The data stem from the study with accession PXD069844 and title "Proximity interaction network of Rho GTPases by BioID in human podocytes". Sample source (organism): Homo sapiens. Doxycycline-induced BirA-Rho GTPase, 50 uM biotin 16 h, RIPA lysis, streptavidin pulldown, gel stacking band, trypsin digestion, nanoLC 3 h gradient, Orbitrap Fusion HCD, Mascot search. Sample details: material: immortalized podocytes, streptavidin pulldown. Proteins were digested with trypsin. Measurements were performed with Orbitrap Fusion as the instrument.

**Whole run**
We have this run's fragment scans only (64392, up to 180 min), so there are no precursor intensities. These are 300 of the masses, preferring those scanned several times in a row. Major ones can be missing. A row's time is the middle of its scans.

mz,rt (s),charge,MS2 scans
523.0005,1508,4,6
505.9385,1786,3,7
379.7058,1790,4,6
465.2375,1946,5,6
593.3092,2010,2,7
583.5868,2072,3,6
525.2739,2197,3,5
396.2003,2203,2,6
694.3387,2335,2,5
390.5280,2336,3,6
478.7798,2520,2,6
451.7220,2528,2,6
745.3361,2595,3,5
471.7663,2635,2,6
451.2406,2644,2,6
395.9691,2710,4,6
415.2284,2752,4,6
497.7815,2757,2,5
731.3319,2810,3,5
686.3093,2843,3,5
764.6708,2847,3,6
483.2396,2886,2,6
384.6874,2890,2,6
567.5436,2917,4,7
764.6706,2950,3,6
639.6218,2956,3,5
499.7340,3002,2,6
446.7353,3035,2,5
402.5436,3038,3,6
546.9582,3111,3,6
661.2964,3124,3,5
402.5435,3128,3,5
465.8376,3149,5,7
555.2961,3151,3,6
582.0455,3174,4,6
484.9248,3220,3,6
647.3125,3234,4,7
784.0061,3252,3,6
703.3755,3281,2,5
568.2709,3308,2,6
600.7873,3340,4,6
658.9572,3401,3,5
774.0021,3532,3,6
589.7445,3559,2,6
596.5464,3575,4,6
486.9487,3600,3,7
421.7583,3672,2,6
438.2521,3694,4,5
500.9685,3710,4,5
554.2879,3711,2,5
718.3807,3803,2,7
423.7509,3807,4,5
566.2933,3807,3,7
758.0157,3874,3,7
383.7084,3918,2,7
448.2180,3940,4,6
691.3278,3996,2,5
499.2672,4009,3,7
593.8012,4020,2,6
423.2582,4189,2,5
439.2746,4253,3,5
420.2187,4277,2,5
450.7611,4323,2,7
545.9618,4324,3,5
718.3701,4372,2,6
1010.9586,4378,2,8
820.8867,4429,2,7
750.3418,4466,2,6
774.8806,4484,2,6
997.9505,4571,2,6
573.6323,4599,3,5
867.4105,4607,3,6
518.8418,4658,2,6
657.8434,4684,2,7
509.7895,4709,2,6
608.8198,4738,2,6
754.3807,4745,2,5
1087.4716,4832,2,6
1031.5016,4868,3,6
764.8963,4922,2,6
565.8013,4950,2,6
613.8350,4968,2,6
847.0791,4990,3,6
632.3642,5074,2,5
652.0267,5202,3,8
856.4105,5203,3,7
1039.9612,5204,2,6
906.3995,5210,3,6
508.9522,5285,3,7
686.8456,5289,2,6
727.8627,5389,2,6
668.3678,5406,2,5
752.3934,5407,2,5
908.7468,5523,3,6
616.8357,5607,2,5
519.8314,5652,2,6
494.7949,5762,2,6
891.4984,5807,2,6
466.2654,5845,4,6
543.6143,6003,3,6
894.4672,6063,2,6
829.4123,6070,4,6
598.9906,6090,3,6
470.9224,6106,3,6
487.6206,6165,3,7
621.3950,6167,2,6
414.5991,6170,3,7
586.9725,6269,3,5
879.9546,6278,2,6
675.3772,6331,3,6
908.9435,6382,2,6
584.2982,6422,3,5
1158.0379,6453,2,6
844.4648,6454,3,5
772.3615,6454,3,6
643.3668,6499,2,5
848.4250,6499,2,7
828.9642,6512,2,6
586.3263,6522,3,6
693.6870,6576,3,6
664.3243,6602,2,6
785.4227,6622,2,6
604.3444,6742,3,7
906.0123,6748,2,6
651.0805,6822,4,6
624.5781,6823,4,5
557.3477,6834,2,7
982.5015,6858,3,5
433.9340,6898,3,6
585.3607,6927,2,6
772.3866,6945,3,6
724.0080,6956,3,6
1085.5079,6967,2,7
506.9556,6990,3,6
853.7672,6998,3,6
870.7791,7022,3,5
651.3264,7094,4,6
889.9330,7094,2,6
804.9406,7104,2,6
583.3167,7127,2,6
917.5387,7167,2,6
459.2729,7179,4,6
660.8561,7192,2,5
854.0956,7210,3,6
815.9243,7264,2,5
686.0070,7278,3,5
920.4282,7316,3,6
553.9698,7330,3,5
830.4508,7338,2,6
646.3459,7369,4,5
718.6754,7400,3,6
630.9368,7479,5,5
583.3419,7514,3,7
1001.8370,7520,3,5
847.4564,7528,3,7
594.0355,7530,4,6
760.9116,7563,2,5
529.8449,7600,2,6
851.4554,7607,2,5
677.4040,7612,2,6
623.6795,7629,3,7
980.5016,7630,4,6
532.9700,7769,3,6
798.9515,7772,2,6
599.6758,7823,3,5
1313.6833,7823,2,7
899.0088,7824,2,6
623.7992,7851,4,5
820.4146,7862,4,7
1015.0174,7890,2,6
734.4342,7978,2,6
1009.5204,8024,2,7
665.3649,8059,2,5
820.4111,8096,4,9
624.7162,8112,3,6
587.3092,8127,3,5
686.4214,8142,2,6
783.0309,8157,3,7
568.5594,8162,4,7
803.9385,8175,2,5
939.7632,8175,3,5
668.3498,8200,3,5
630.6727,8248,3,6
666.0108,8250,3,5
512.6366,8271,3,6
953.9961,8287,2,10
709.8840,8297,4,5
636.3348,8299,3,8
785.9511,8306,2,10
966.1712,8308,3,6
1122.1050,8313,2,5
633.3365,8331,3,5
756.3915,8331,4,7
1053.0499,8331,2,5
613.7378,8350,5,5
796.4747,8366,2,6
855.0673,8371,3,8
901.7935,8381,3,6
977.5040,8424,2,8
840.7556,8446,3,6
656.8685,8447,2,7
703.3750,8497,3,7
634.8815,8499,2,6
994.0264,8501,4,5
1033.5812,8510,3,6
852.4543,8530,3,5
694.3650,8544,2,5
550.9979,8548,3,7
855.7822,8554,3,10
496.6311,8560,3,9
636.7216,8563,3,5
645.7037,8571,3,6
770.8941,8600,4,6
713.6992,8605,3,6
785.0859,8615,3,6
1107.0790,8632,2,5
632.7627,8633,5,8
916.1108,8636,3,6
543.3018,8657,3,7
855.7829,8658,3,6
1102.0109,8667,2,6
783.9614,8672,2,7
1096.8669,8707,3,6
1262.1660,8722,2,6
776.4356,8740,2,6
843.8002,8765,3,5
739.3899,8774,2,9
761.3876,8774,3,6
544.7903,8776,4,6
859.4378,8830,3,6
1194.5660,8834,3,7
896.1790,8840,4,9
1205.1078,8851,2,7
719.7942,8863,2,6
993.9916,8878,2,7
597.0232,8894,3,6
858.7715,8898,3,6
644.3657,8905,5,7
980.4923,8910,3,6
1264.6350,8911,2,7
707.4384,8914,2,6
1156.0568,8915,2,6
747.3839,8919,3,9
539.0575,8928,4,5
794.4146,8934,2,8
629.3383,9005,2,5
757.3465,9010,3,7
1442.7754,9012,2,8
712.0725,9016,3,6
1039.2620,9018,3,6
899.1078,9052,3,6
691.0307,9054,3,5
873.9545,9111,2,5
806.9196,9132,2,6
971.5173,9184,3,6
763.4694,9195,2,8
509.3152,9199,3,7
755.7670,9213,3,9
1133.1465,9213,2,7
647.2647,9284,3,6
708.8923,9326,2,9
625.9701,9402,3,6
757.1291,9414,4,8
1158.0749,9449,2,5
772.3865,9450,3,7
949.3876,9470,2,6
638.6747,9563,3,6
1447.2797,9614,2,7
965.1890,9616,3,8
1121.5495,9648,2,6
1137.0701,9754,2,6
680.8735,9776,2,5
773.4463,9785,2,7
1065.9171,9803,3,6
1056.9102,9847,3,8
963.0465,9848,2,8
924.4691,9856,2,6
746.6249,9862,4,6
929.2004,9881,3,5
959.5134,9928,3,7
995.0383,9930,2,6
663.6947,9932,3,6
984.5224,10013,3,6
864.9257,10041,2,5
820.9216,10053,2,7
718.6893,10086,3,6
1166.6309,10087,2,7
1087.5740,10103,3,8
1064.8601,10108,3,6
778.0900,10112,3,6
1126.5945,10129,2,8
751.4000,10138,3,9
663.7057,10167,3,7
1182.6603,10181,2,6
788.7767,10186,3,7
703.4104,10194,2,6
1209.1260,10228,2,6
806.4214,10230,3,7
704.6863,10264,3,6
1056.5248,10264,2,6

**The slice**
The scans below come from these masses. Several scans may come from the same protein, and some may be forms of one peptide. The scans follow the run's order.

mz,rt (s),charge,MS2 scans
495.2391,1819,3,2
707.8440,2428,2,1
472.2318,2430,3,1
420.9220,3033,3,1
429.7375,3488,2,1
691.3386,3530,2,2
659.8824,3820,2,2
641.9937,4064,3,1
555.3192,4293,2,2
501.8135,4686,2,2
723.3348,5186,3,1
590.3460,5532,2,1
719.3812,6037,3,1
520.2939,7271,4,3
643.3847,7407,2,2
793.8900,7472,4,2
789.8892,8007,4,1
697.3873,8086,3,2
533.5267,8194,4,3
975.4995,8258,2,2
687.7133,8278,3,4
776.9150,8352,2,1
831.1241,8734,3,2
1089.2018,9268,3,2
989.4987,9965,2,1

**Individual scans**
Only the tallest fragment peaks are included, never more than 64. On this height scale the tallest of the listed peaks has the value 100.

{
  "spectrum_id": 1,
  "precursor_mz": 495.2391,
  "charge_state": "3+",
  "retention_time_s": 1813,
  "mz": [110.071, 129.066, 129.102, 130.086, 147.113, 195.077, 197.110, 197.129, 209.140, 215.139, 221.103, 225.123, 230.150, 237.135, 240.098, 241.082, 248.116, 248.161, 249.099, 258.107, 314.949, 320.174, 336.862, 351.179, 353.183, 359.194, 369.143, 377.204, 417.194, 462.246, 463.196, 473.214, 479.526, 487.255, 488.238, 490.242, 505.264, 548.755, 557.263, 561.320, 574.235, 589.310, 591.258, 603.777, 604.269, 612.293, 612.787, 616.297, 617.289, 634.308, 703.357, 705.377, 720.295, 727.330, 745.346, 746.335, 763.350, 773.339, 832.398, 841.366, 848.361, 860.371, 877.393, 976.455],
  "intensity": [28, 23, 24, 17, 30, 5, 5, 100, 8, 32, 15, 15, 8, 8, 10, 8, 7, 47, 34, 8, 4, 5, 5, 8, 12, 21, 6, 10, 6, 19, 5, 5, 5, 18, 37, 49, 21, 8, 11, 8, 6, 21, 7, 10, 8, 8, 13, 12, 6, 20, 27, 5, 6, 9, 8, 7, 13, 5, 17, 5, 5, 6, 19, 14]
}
Assigned peaks:
mz,ion
147.113,y1
248.161,y2
377.204,y3
505.264,y4
634.308,y5
763.350,y6
877.393,y7
976.455,y8
557.263,y9(2+)
129.102,y1-H2O
130.086,y1-NH3
230.150,y2-H2O
359.194,y3-H2O
487.255,y4-H2O
488.238,y4-NH3
616.297,y5-H2O
745.346,y6-H2O
860.371,y7-NH3
548.755,y9-NH3(2+)
612.293,y10-H2O(2+)
612.787,y10-NH3(2+)
225.123,b2-H2O
353.183,b3-H2O
490.242,b4-H2O
589.310,b5-H2O
703.357,b6-H2O
832.398,b7-H2O
417.194,b7-NH3(2+)
215.139,a2
209.140,internal HV-CO
237.135,internal HV
240.098,internal EQ-H2O
258.107,internal EQ
351.179,internal HVN
110.071,immonium H
Top candidate: EIQHVNEEQETK
Chance of being right: 98%
Competing matches: none close

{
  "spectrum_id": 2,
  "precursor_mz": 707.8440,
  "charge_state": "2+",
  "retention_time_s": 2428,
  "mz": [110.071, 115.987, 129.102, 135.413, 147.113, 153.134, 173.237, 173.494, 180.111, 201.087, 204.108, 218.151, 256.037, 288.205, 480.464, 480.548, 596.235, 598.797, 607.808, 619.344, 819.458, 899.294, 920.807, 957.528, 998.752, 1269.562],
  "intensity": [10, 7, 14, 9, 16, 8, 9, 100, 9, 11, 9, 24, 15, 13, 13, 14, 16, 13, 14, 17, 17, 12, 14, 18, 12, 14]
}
Assigned peaks:
mz,ion
147.113,y1
218.151,y2
619.344,y7
819.458,y9
607.808,y12(2+)
201.087,b2
596.235,b5
129.102,y1-H2O
598.797,y12-H2O(2+)
110.071,immonium H
Top candidate: AEEEHLSSSGGLAK
Chance of being right: 90%
Competing matches: none close

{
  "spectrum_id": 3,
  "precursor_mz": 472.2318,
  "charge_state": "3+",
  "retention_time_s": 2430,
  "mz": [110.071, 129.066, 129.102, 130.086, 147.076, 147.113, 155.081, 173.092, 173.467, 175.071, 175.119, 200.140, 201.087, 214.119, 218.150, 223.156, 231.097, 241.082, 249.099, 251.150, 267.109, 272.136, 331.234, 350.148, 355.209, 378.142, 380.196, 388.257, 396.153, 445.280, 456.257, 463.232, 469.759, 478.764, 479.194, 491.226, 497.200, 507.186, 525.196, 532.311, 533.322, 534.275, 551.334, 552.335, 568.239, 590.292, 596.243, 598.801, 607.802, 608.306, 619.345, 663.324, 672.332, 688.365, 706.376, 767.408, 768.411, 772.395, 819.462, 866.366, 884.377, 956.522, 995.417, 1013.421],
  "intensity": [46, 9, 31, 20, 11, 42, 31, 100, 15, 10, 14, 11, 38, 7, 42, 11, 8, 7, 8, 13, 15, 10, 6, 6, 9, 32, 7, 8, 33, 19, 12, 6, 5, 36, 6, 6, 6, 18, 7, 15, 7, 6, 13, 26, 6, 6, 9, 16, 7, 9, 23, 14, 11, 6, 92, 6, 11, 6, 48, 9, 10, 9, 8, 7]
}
The same neutral mass as scan 2, at another charge and at about the same time. Recurring here: that scan's b2, b5, y1, y2, y7, y9 and y12(2+).
Assigned peaks:
mz,ion
147.113,y1
218.150,y2
331.234,y3
388.257,y4
445.280,y5
532.311,y6
619.345,y7
706.376,y8
819.462,y9
956.522,y10
478.764,y10(2+)
607.802,y12(2+)
672.332,y13(2+)
201.087,b2
596.243,b5
129.102,y1-H2O
130.086,y1-NH3
200.140,y2-H2O
688.365,y8-H2O
469.759,y10-H2O(2+)
534.275,y11-H2O(2+)
598.801,y12-H2O(2+)
663.324,y13-H2O(2+)
173.092,a2
568.239,a5
147.076,internal SS-CO
175.071,internal SS
223.156,internal HL-CO
249.099,internal EH-H2O
251.150,internal HL
267.109,internal EH
378.142,internal EEH-H2O
380.196,internal EHL
396.153,internal EEH
525.196,internal EEEH
110.071,immonium H
608.306,y12(2+) M+1
Top candidate: AEEEHLSSSGGLAK
Chance of being right: 99%
Competing matches: none close

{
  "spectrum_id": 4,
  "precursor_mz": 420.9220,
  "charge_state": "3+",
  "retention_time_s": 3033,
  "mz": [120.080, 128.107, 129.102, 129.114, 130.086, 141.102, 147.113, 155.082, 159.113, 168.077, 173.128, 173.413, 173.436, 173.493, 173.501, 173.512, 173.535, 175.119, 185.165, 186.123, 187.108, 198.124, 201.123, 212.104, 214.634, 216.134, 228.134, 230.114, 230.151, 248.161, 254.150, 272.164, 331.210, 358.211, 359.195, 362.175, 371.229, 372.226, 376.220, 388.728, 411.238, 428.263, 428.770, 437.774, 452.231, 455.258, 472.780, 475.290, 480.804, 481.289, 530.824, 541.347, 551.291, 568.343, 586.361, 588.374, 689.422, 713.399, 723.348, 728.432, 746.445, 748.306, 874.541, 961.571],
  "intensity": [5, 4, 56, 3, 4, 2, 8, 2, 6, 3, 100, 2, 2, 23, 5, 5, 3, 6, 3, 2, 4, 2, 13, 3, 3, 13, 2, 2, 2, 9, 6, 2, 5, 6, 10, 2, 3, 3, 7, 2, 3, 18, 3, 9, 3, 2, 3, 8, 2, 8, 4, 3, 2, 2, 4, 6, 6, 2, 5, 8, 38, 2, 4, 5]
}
Assigned peaks:
mz,ion
147.113,y1
248.161,y2
376.220,y3
475.290,y4
588.374,y5
689.422,y6
746.445,y7
874.541,y8
437.774,y8(2+)
961.571,y9
481.289,y9(2+)
530.824,y10(2+)
201.123,b2
129.102,y1-H2O
130.086,y1-NH3
230.151,y2-H2O
358.211,y3-H2O
359.195,y3-NH3
728.432,y7-H2O
428.770,y8-H2O(2+)
472.780,y9-NH3(2+)
173.128,a2
159.113,internal VS-CO
186.123,internal KG
187.108,internal VS
198.124,internal SK-H2O
212.104,internal QT-H2O
216.134,internal SK
228.134,internal VQ
230.114,internal QT
254.150,internal GTL-H2O
272.164,internal GTL
371.229,internal GTLV
372.226,internal VSKG
Top candidate: SLVSKGTLVQTK
Chance of being right: 99%
Competing matches: none close

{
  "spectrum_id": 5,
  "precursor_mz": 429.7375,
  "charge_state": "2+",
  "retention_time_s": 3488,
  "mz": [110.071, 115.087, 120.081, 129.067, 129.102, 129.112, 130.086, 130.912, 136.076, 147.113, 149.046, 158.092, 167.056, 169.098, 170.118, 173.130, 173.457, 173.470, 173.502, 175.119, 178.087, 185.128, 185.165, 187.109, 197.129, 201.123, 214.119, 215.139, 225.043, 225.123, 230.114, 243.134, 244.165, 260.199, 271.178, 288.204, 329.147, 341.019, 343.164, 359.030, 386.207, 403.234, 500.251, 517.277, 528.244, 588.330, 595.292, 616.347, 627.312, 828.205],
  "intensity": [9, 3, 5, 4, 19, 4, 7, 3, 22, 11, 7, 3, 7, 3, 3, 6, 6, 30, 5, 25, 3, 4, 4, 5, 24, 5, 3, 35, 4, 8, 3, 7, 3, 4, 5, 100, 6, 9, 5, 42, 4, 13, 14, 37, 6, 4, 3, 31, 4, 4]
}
Assigned peaks:
mz,ion
175.119,y1
288.204,y2
403.234,y3
517.277,y4
616.347,y5
243.134,b2
158.092,y1-NH3
271.178,y2-NH3
386.207,y3-NH3
500.251,y4-NH3
225.123,b2-H2O
215.139,a2
214.119,internal VN
329.147,internal VND
343.164,internal NDI
Top candidate: ELVNDIR
Chance of being right: 98%
Competing matches: none close

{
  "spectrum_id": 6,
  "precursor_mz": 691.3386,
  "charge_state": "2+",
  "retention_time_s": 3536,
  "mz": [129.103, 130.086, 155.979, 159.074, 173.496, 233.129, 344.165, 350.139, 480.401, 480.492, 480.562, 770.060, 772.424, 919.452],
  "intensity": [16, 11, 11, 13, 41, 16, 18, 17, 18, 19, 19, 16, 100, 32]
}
Assigned peaks:
mz,ion
772.424,y7
919.452,y8
350.139,b3
129.103,y1-H2O
130.086,y1-NH3
Top candidate: TTM(+15.99)IM(+15.99)PSALQEK
Chance of being right: 90%
Competing matches: none close

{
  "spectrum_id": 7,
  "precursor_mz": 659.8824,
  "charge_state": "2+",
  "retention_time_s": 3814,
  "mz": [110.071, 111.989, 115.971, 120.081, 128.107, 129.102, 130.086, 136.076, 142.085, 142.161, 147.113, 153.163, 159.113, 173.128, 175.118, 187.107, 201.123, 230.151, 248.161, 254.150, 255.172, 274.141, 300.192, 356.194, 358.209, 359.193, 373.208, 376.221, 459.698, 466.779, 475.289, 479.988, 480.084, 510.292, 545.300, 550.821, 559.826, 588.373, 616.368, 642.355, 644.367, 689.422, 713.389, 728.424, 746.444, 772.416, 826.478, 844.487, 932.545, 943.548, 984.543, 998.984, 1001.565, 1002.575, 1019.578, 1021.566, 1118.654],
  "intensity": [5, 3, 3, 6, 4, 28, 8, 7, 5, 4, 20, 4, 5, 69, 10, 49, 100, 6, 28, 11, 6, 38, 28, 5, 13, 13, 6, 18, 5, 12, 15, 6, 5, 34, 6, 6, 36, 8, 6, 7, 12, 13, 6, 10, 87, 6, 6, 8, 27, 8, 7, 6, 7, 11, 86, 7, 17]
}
Compared with scan 4, the neutral mass is about 58.01 Da heavier. Shared peaks include scan 4's b2, y1, y2, y3, y4, y5, y6 and y7. Moved by the same mass, divided by the ion's charge: that scan's y8 to 932.545, y8(2+) to 466.779, y9 to 1019.578, y9(2+) to 510.292, y10(2+) to 559.826.
Assigned peaks:
mz,ion
147.113,y1
248.161,y2
376.221,y3
475.289,y4
588.373,y5
689.422,y6
746.444,y7
932.545,y8
466.779,y8(2+)
1019.578,y9
510.292,y9(2+)
1118.654,y10
559.826,y10(2+)
616.368,y11(2+)
201.123,b2
300.192,b3
844.487,b8
943.548,b9
129.102,y1-H2O
130.086,y1-NH3
230.151,y2-H2O
358.209,y3-H2O
359.193,y3-NH3
1001.565,y9-H2O
550.821,y10-H2O(2+)
713.389,b7-H2O
173.128,a2
159.113,internal VS-CO
187.107,internal VS
274.141,internal SK(+58.01)
373.208,internal VSK(+58.01)
Top candidate: SLVSK(+58.01)GTLVQTK
Chance of being right: 75%
Competing matches: none close

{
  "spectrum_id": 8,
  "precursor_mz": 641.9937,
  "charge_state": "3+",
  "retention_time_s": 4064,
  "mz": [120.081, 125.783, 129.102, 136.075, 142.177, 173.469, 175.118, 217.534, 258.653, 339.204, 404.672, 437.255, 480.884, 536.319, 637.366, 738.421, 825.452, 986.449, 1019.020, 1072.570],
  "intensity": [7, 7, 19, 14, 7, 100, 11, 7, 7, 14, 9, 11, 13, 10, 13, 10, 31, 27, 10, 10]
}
Assigned peaks:
mz,ion
175.118,y1
437.255,y3
536.319,y4
637.366,y5
738.421,y6
825.452,y7
986.449,b9
136.075,immonium Y
Top candidate: KVSPESNEDISTTVVYR
Chance of being right: 90%
Competing matches: none close

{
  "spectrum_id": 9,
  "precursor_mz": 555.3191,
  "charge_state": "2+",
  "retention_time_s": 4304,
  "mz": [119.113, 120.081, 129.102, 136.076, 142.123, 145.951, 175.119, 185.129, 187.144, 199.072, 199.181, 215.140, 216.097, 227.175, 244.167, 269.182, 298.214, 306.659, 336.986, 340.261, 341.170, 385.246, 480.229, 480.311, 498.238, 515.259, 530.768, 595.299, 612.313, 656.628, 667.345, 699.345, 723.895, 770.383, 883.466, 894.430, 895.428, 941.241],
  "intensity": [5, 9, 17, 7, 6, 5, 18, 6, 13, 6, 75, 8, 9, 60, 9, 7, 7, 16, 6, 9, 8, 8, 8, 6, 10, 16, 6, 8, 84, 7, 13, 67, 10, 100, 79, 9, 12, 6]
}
Assigned peaks:
mz,ion
175.119,y1
515.259,y4
612.313,y5
306.659,y5(2+)
699.345,y6
770.383,y7
883.466,y8
227.175,b2
340.261,b3
498.238,y4-NH3
341.170,y6-H2O(2+)
199.181,a2
185.129,internal LA
298.214,internal LLA
385.246,internal LLAS
Top candidate: LLLASPPNER
Chance of being right: 99%
Competing matches: none close

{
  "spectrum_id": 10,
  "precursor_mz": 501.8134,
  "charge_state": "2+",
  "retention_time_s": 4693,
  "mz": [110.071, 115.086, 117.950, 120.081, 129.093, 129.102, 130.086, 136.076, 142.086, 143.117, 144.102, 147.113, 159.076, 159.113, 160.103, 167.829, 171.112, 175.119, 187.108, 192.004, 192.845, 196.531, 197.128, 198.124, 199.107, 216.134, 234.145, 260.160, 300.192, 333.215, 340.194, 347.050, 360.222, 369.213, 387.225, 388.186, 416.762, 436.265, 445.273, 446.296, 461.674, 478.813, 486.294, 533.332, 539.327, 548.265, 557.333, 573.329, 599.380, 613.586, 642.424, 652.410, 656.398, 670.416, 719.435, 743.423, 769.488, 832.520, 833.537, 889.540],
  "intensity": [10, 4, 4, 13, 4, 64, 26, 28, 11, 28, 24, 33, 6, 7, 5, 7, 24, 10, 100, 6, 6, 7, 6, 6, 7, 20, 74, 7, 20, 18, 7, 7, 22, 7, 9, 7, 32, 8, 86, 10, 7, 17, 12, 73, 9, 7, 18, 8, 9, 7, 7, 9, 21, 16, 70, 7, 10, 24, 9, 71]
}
Assigned peaks:
mz,ion
147.113,y1
234.145,y2
333.215,y3
446.296,y4
533.332,y5
719.435,y6
360.222,y6(2+)
832.520,y7
416.762,y7(2+)
889.540,y8
445.273,y8(2+)
171.112,b2
557.333,b5
670.416,b6
769.488,b7
129.102,y1-H2O
130.086,y1-NH3
216.134,y2-H2O
436.265,y8-H2O(2+)
539.327,b5-H2O
652.410,b6-H2O
143.117,a2
642.424,a6
159.113,internal VS-CO
187.108,internal VS
300.192,internal LK(+58.01)
369.213,internal LK(+58.01)S-H2O
387.225,internal LK(+58.01)S
486.294,internal K(+58.01)SLV
Top candidate: LGLK(+58.01)SLVSK
Chance of being right: 35%
Competing matches: LGIK(+58.01)SLVSK (35%)
These differ only by I and L, which have the same mass.

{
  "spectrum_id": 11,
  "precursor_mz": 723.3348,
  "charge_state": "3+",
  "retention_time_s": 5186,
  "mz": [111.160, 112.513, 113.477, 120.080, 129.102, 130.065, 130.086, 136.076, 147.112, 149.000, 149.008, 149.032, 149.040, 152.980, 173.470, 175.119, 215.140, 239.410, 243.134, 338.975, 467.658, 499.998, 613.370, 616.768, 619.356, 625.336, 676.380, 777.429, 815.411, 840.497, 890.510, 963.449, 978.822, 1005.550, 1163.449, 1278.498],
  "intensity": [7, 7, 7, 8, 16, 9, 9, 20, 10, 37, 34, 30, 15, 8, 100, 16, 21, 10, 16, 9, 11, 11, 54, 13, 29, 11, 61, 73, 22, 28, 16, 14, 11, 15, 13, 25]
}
Assigned peaks:
mz,ion
175.119,y1
619.356,y5
676.380,y6
777.429,y7
890.510,y8
1005.550,y9
963.449,y17(2+)
243.134,b2
1163.449,b10
1278.498,b11
215.140,a2
120.080,immonium F
Top candidate: IEEDRC(+58.01)SNSADITGPSFIR
Chance of being right: 90%
Competing matches: none close

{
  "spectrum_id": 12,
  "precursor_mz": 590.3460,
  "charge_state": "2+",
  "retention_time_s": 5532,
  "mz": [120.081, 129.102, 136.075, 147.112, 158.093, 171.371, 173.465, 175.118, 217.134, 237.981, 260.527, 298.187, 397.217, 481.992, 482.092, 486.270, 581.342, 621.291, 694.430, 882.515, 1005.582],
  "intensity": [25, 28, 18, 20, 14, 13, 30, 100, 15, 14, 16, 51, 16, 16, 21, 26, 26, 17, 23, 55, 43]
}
Assigned peaks:
mz,ion
175.118,y1
486.270,y4
882.515,y8
298.187,b2
581.342,b5
694.430,b6
1005.582,b9
158.093,y1-NH3
Top candidate: (+27.99)-IRPVSLPVDR
Chance of being right: 35%
Competing matches: none close

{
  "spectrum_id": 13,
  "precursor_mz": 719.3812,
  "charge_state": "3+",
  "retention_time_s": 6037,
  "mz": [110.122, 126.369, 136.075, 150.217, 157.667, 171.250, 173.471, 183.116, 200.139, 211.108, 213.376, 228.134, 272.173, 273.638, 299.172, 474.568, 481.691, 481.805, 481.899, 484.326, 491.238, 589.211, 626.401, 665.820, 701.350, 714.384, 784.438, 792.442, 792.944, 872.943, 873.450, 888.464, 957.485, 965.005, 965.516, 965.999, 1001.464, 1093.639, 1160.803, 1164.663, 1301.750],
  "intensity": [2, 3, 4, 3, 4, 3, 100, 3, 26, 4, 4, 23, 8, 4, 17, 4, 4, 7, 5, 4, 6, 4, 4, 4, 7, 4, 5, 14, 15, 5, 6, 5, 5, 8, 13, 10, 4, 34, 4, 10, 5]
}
Assigned peaks:
mz,ion
272.173,y2
484.326,y4
626.401,y6
1093.639,y10
1164.663,y11
1301.750,y12
792.442,y15(2+)
872.943,y16(2+)
965.005,y18(2+)
228.134,b2
299.172,b3
701.350,b13(2+)
211.108,b2-NH3
200.139,a2
491.238,internal PANHA
792.944,y15(2+) M+1
873.450,y16(2+) M+1
Top candidate: NLALC(+58.01)PANHAPLQEAAVIPR
Chance of being right: 99%
Competing matches: none close

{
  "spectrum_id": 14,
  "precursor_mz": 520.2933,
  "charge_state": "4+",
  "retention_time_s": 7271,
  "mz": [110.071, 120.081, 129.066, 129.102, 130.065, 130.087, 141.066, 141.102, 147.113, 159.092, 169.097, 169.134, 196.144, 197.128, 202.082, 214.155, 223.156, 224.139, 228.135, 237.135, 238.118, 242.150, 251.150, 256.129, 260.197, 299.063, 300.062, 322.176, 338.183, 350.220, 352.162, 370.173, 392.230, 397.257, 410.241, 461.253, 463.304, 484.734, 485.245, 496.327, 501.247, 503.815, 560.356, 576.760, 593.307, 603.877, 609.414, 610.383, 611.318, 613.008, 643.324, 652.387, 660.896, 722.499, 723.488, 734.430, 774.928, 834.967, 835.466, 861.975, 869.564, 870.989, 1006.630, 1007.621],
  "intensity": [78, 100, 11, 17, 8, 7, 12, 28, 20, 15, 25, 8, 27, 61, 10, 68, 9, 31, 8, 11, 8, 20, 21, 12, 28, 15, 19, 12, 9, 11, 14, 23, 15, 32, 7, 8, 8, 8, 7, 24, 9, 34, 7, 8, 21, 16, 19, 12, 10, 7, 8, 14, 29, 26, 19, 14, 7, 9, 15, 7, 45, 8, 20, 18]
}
Assigned peaks:
mz,ion
147.113,y1
260.197,y2
397.257,y3
496.327,y4
609.414,y5
722.499,y6
869.564,y7
1006.630,y8
503.815,y8(2+)
560.356,y9(2+)
603.877,y10(2+)
660.896,y11(2+)
734.430,y12(2+)
834.967,y14(2+)
613.008,y16(3+)
242.150,b2
410.241,b4
611.318,b6
129.102,y1-H2O
130.087,y1-NH3
652.387,y11-NH3(2+)
861.975,y15-NH3(2+)
224.139,b2-H2O
322.176,b3-NH3
392.230,b4-H2O
593.307,b6-H2O
214.155,a2
141.102,internal PA-CO
169.097,internal PA
202.082,internal SN
223.156,internal LH-CO
237.135,internal VH
238.118,internal PAS-H2O
251.150,internal LH
256.129,internal PAS
338.183,internal SLH
350.220,internal IVH
370.173,internal PASN
463.304,internal LIVH
110.071,immonium H
120.081,immonium F
835.466,y14(2+) M+1
Top candidate: QLPASNFNSLHFLIVHLK
Chance of being right: 99%
Competing matches: none close

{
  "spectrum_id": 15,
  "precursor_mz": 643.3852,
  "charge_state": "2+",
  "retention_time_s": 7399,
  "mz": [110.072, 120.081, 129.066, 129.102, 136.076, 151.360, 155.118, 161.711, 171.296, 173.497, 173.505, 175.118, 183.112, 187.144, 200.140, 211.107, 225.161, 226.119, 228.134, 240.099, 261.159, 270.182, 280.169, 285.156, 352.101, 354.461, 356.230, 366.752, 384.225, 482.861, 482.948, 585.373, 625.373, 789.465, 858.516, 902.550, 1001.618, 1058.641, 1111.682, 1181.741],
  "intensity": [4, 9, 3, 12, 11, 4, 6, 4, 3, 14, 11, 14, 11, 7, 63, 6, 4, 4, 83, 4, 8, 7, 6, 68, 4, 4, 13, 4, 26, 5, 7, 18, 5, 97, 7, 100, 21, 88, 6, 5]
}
Assigned peaks:
mz,ion
175.118,y1
585.373,y5
789.465,y7
902.550,y8
1001.618,y9
1058.641,y10
228.134,b2
285.156,b3
384.225,b4
625.373,y6-NH3
211.107,b2-NH3
200.140,a2
356.230,a4
261.159,internal IF
270.182,internal LGV
120.081,immonium F
Top candidate: NLGVIFGPSLIR
Chance of being right: 99%
Competing matches: none close

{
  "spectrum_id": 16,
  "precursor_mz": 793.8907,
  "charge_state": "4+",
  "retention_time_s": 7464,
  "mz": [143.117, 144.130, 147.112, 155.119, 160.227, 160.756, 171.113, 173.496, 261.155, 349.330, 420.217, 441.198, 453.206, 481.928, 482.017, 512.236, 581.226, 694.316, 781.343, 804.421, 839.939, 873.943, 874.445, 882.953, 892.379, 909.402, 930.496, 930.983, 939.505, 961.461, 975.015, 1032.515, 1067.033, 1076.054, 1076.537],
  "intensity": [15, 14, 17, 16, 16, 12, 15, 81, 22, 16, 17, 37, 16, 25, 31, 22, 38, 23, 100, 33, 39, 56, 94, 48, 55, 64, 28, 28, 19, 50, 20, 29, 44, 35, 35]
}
Assigned peaks:
mz,ion
147.112,y1
581.226,y5
694.316,y6
781.343,y7
909.402,y8
171.113,b2
882.953,b16(2+)
939.505,b17(2+)
975.015,b18(2+)
1032.515,b19(2+)
1076.054,b20(2+)
892.379,y8-NH3
873.943,b16-H2O(2+)
874.445,b16-NH3(2+)
930.496,b17-H2O(2+)
930.983,b17-NH3(2+)
1067.033,b20-H2O(2+)
143.117,a2
Top candidate: AVTVNLFHM(+15.99)QHLQAASLADSLQSLC(+58.01)DSAK
Chance of being right: 90%
Competing matches: none close

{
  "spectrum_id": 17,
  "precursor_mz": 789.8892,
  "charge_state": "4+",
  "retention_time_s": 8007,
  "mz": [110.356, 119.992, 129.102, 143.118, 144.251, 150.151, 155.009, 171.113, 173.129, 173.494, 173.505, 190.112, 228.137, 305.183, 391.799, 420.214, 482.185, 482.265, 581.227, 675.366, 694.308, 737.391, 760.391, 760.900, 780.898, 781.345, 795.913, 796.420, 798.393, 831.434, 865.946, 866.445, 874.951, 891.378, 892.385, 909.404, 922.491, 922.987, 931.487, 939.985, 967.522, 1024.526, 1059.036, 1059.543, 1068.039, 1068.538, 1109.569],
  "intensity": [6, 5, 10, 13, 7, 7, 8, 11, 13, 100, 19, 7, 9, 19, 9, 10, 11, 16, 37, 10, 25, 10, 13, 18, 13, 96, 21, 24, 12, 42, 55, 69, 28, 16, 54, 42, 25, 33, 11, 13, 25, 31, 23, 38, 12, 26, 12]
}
Relative to scan 16, this peptide measures about 16.01 Da lighter. Shared peaks include that scan's b2, y5, y6, y7 and y8. Moved by the same mass, divided by the ion's charge: that scan's b16(2+) to 874.951, b17(2+) to 931.487, b19(2+) to 1024.526, b20(2+) to 1068.039.
Assigned peaks:
mz,ion
305.183,y3
420.214,y4
581.227,y5
694.308,y6
781.345,y7
909.404,y8
171.113,b2
760.391,b13(2+)
795.913,b14(2+)
831.434,b15(2+)
874.951,b16(2+)
931.487,b17(2+)
1024.526,b19(2+)
1068.039,b20(2+)
129.102,y1-H2O
891.378,y8-H2O
892.385,y8-NH3
865.946,b16-H2O(2+)
866.445,b16-NH3(2+)
922.491,b17-H2O(2+)
922.987,b17-NH3(2+)
1059.036,b20-H2O(2+)
1059.543,b20-NH3(2+)
143.118,a2
228.137,internal NL
796.420,b14(2+) M+1
1068.538,b20(2+) M+1
Top candidate: AVTVNLFHMQHLQAASLADSLQSLC(+58.01)DSAK
Chance of being right: 99%
Competing matches: none close

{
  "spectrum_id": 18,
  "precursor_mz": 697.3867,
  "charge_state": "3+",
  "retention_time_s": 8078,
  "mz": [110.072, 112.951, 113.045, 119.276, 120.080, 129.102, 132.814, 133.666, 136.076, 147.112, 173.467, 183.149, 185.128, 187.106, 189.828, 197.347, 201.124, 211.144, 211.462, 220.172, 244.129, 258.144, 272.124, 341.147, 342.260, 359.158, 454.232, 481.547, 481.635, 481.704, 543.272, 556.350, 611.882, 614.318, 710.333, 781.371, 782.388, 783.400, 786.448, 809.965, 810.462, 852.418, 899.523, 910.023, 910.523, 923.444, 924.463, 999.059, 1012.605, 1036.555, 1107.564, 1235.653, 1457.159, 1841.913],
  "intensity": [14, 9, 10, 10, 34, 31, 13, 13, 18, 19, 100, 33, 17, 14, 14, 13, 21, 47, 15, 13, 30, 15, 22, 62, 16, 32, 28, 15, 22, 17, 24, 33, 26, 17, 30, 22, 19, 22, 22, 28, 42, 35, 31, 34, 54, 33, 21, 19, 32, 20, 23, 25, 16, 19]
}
Assigned peaks:
mz,ion
147.112,y1
710.333,y6
781.371,y7
852.418,y8
923.444,y9
1107.564,y11
1235.653,y12
809.965,y16(2+)
910.023,y18(2+)
272.124,b3
359.158,b4
543.272,b6
614.318,b7
129.102,y1-H2O
258.144,y2-H2O
341.147,b4-H2O
454.232,b5-H2O
244.129,a3
136.076,immonium Y
810.462,y16(2+) M+1
910.523,y18(2+) M+1
Top candidate: (+27.99)-SGVSLAALKKALAAAGYDVEK
Chance of being right: 80%
Competing matches: S(+27.99)GVSLAALKKALAAAGYDVEK (10%)
Localization is not certain.

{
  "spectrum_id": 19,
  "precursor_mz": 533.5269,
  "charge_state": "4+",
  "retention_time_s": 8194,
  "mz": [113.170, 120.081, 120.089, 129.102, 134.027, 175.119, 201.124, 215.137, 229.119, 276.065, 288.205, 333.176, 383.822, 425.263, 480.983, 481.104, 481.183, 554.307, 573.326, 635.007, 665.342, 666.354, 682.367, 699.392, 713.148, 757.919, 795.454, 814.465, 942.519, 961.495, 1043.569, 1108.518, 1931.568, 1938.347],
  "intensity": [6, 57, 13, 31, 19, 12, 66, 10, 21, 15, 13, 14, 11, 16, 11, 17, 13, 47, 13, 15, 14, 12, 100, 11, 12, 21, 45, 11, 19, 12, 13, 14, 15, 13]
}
Assigned peaks:
mz,ion
175.119,y1
288.205,y2
425.263,y3
554.307,y4
682.367,y5
795.454,y6
942.519,y7
1043.569,y8
757.919,y12(2+)
814.465,y13(2+)
229.119,b2
665.342,y5-NH3
333.176,y5-NH3(2+)
201.124,a2
276.065,internal GGC(+58.01)
120.081,immonium F
Top candidate: VEGGC(+58.01)ITKLETFIQEHLR
Chance of being right: 99%
Competing matches: none close

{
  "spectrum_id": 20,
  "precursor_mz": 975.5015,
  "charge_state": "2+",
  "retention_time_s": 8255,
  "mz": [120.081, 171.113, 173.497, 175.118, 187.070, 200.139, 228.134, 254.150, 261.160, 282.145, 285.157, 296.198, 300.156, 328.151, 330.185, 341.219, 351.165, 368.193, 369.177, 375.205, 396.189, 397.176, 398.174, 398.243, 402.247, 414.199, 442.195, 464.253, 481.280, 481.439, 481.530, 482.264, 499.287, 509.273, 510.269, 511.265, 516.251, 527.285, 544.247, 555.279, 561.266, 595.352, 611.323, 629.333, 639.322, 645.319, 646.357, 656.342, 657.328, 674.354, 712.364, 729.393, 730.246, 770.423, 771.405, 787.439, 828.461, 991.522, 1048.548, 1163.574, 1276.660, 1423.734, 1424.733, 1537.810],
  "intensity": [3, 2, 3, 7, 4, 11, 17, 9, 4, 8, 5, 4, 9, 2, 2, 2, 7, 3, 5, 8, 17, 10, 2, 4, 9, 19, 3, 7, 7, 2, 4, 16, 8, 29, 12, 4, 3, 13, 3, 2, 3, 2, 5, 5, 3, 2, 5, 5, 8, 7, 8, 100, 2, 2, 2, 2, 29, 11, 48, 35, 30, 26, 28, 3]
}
Assigned peaks:
mz,ion
175.118,y1
402.247,y3
729.393,y6
828.461,y7
991.522,y8
1048.548,y9
1163.574,y10
1276.660,y11
1423.734,y12
712.364,y12(2+)
187.070,b2
300.156,b3
414.199,b4
527.285,b5
674.354,b6
787.439,b7
282.145,b3-H2O
396.189,b4-H2O
397.176,b4-NH3
509.273,b5-H2O
656.342,b6-H2O
657.328,b6-NH3
499.287,a5
646.357,a6
171.113,internal GI
200.139,internal IN-CO
228.134,internal IN
261.160,internal IF
285.157,internal GIN
328.151,internal PTE
341.219,internal INI
375.205,internal NIF
398.243,internal GINI
442.195,internal PTEN
555.279,internal PTENL
120.081,immonium F
1424.733,y12 M+1
Top candidate: EGINIFLDGYVPTENLR
Chance of being right: 99%
Competing matches: none close

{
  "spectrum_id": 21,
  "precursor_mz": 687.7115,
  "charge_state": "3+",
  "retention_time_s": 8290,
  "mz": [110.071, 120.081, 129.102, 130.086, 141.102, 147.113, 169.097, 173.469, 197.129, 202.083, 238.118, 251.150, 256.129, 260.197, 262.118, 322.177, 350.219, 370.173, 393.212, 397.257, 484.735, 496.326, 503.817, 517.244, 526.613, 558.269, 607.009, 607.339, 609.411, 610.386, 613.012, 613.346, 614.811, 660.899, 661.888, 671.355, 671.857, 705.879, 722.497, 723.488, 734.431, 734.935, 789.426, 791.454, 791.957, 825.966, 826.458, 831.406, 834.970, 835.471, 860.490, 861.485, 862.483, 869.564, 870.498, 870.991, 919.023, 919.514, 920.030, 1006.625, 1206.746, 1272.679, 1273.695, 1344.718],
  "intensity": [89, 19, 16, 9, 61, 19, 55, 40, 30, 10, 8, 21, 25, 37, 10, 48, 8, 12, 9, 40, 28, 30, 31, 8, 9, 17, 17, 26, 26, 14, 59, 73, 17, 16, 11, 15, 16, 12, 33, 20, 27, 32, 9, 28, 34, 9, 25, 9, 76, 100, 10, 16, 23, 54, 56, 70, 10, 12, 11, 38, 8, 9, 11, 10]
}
Against scan 14, the neutral mass is about 17.03 Da lighter. Recurring here: that scan's y6, y7, y8, y8(2+), y11(2+), y12(2+), y14(2+) and y16(3+). Moved by the same mass: scan 14's b4 to 393.212.
Assigned peaks:
mz,ion
147.113,y1
260.197,y2
397.257,y3
496.326,y4
609.411,y5
722.497,y6
869.564,y7
1006.625,y8
503.817,y8(2+)
1206.746,y10
660.899,y11(2+)
734.431,y12(2+)
791.454,y13(2+)
834.970,y14(2+)
870.498,y15(2+)
919.023,y16(2+)
613.012,y16(3+)
322.177,b3
393.212,b4
129.102,y1-H2O
130.086,y1-NH3
825.966,y14-H2O(2+)
826.458,y14-NH3(2+)
861.485,y15-H2O(2+)
197.129,a2
141.102,internal PA-CO
169.097,internal PA
202.083,internal SN
238.118,internal PAS-H2O
251.150,internal LH
256.129,internal PAS
262.118,internal NF
350.219,internal IVH
370.173,internal PASN
517.244,internal PASNF
110.071,immonium H
120.081,immonium F
613.346,y16(3+) M+1
734.935,y12(2+) M+1
791.957,y13(2+) M+1
835.471,y14(2+) M+1
Top candidate: (-17.03)-QLPASNFNSLHFLIVHLK
Chance of being right: 99%
Competing matches: none close

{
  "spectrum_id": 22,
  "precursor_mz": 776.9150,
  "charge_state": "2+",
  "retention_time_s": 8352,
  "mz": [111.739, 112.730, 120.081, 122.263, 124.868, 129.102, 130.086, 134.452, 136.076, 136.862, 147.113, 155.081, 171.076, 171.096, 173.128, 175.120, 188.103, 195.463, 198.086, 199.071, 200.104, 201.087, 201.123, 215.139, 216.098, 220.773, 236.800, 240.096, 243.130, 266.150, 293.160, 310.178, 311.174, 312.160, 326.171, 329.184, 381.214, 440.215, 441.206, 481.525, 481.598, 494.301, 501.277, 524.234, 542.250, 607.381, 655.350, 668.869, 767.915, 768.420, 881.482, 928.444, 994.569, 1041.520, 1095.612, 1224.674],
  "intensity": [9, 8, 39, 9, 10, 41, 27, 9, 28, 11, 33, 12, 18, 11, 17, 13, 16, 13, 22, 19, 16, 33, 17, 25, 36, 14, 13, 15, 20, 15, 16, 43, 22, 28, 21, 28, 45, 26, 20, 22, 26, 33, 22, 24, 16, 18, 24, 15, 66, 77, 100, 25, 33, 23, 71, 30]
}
Assigned peaks:
mz,ion
147.113,y1
310.178,y2
381.214,y3
494.301,y4
607.381,y5
881.482,y7
994.569,y8
1095.612,y9
1224.674,y10
216.098,b2
329.184,b3
129.102,y1-H2O
130.086,y1-NH3
198.086,b2-H2O
199.071,b2-NH3
311.174,b3-H2O
312.160,b3-NH3
440.215,b4-H2O
441.206,b4-NH3
542.250,b5-NH3
928.444,b8-H2O
1041.520,b9-H2O
188.103,a2
767.915,precursor-H2O(2+)
173.128,internal SL-CO
201.123,internal SL
215.139,internal TI
501.277,internal IC(+58.01)LL
136.076,immonium Y
768.420,precursor-H2O(2+) M+1
Top candidate: QSLETIC(+58.01)LLLAYK
Chance of being right: 99%
Competing matches: none close

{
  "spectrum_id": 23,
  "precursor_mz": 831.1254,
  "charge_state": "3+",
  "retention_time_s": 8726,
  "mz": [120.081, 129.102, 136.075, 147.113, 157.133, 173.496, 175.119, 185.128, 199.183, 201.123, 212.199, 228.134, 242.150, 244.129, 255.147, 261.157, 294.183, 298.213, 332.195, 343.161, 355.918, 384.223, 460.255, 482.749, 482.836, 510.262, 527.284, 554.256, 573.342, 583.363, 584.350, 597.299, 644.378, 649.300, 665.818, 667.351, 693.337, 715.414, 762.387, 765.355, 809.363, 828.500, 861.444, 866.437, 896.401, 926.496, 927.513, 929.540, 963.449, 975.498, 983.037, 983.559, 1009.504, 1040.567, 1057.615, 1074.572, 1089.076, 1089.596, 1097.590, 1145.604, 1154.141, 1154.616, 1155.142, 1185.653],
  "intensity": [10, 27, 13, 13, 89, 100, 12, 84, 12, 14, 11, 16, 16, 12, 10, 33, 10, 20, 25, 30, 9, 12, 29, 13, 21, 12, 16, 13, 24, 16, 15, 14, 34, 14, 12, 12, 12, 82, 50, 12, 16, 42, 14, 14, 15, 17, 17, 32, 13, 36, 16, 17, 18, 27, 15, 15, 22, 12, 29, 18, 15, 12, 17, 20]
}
Assigned peaks:
mz,ion
147.113,y1
261.157,y2
332.195,y3
460.255,y4
573.342,y5
644.378,y6
715.414,y7
828.500,y8
929.540,y9
1057.615,y10
1185.653,y11
926.496,y17(2+)
983.037,y18(2+)
1040.567,y19(2+)
1097.590,y20(2+)
1154.141,y21(2+)
185.128,b2
298.213,b3
527.284,b5
129.102,y1-H2O
244.129,y2-NH3
1089.076,y20-NH3(2+)
1145.604,y21-NH3(2+)
510.262,b5-NH3
157.133,a2
228.134,internal LN
242.150,internal LQ
343.161,internal LND
Top candidate: ALLNDIESSHLLQQTIAALQANK
Chance of being right: 99%
Competing matches: none close

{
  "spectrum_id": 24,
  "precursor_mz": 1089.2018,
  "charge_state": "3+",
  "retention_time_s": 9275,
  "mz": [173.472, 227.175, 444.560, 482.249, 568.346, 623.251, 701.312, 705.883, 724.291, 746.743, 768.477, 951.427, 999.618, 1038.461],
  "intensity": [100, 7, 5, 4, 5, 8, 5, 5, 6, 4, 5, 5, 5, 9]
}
Assigned peaks:
mz,ion
623.251,y5
724.291,y6
951.427,y8
1038.461,y9
227.175,b2
568.346,b5
768.477,b7
Top candidate: ILVNQLSVDDVNVLTC(+58.01)ATGTLSNLTC(+58.01)NNSK
Chance of being right: 60%
Competing matches: none close

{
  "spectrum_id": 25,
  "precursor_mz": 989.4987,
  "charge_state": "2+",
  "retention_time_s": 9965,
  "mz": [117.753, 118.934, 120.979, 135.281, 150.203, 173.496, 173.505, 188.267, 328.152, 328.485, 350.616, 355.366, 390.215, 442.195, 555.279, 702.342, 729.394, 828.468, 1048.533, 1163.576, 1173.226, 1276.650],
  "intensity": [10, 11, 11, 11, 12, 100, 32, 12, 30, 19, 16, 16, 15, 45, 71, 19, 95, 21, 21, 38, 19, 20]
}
Relative to scan 20, this peptide measures about 27.99 Da heavier. Shared peaks include scan 20's y6, y7, y9, y10 and y11. Shifted by that mass: scan 20's b3 to 328.152, b4 to 442.195, b5 to 555.279, b6 to 702.342.
Assigned peaks:
mz,ion
729.394,y6
828.468,y7
1048.533,y9
1163.576,y10
1276.650,y11
328.152,b3
442.195,b4
555.279,b5
702.342,b6
Top candidate: (+27.99)-EGINIFLDGYVPTENLR
Chance of being right: 90%
Competing matches: none close

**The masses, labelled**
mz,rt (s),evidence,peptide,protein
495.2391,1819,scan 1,EIQHVNEEQETK,ARHGAP29
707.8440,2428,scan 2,AEEEHLSSSGGLAK,ARHGAP29
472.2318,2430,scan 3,AEEEHLSSSGGLAK,ARHGAP29
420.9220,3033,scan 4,SLVSKGTLVQTK,H1-4 (or a close relative)
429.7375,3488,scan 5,ELVNDIR,ARHGAP29
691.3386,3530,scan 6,TTM(+15.99)IM(+15.99)PSALQEK,ARHGAP29
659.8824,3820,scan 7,SLVSK(+58.01)GTLVQTK (uncertain),"H1-4 (or a close relative), if the peptide is right"
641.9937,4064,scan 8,KVSPESNEDISTTVVYR,GLS
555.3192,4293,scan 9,LLLASPPNER,ARHGAP29
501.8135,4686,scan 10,LGLK(+58.01)SLVSK (only a guess),"H1-4 (or a close relative), if the peptide is right"
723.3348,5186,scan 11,IEEDRC(+58.01)SNSADITGPSFIR,ARHGAP29
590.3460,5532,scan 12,(+27.99)-IRPVSLPVDR (only a guess),"ARHGAP29, if the peptide is right"
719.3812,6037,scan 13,NLALC(+58.01)PANHAPLQEAAVIPR,JUP
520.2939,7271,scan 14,QLPASNFNSLHFLIVHLK,ARHGAP29
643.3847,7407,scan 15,NLGVIFGPSLIR,ARHGAP29
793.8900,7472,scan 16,AVTVNLFHM(+15.99)QHLQAASLADSLQSLC(+58.01)DSAK,ARHGAP29
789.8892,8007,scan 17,AVTVNLFHMQHLQAASLADSLQSLC(+58.01)DSAK,ARHGAP29
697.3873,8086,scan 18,(+27.99)-SGVSLAALKKALAAAGYDVEK (site uncertain),H1-4 (or a close relative)
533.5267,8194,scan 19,VEGGC(+58.01)ITKLETFIQEHLR,CD151
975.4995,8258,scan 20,EGINIFLDGYVPTENLR,ABCE1
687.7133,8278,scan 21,(-17.03)-QLPASNFNSLHFLIVHLK,ARHGAP29
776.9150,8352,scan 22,QSLETIC(+58.01)LLLAYK,PPP1CB (or a close relative)
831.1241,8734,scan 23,ALLNDIESSHLLQQTIAALQANK,ARHGAP29
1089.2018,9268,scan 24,ILVNQLSVDDVNVLTC(+58.01)ATGTLSNLTC(+58.01)NNSK (uncertain),"JUP, if the peptide is right"
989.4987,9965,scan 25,(+27.99)-EGINIFLDGYVPTENLR,ABCE1

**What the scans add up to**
- Scans 1, 2, 3, 5, 6, 9, 11, 14, 15, 16, 17, 21 and 23: 10 peptides of Rho GTPase-activating protein 29 (ARHGAP29, Q52LW3). These scans cover residues 47-53, 266-288, 349-362, 427-455, 513-531, 769-780, 809-826, 841-852, 1025-1034 and 1094-1105 of its 1261 residues. Scan 12 may belong here too.
- Scans 4 and 18: 2 peptides of Histone H1.4 (H1-4, P10412). These scans cover residues 55-75 and 86-97 of its 219 residues. Each could also come from a close relative. Scans 7 and 10 may belong here too.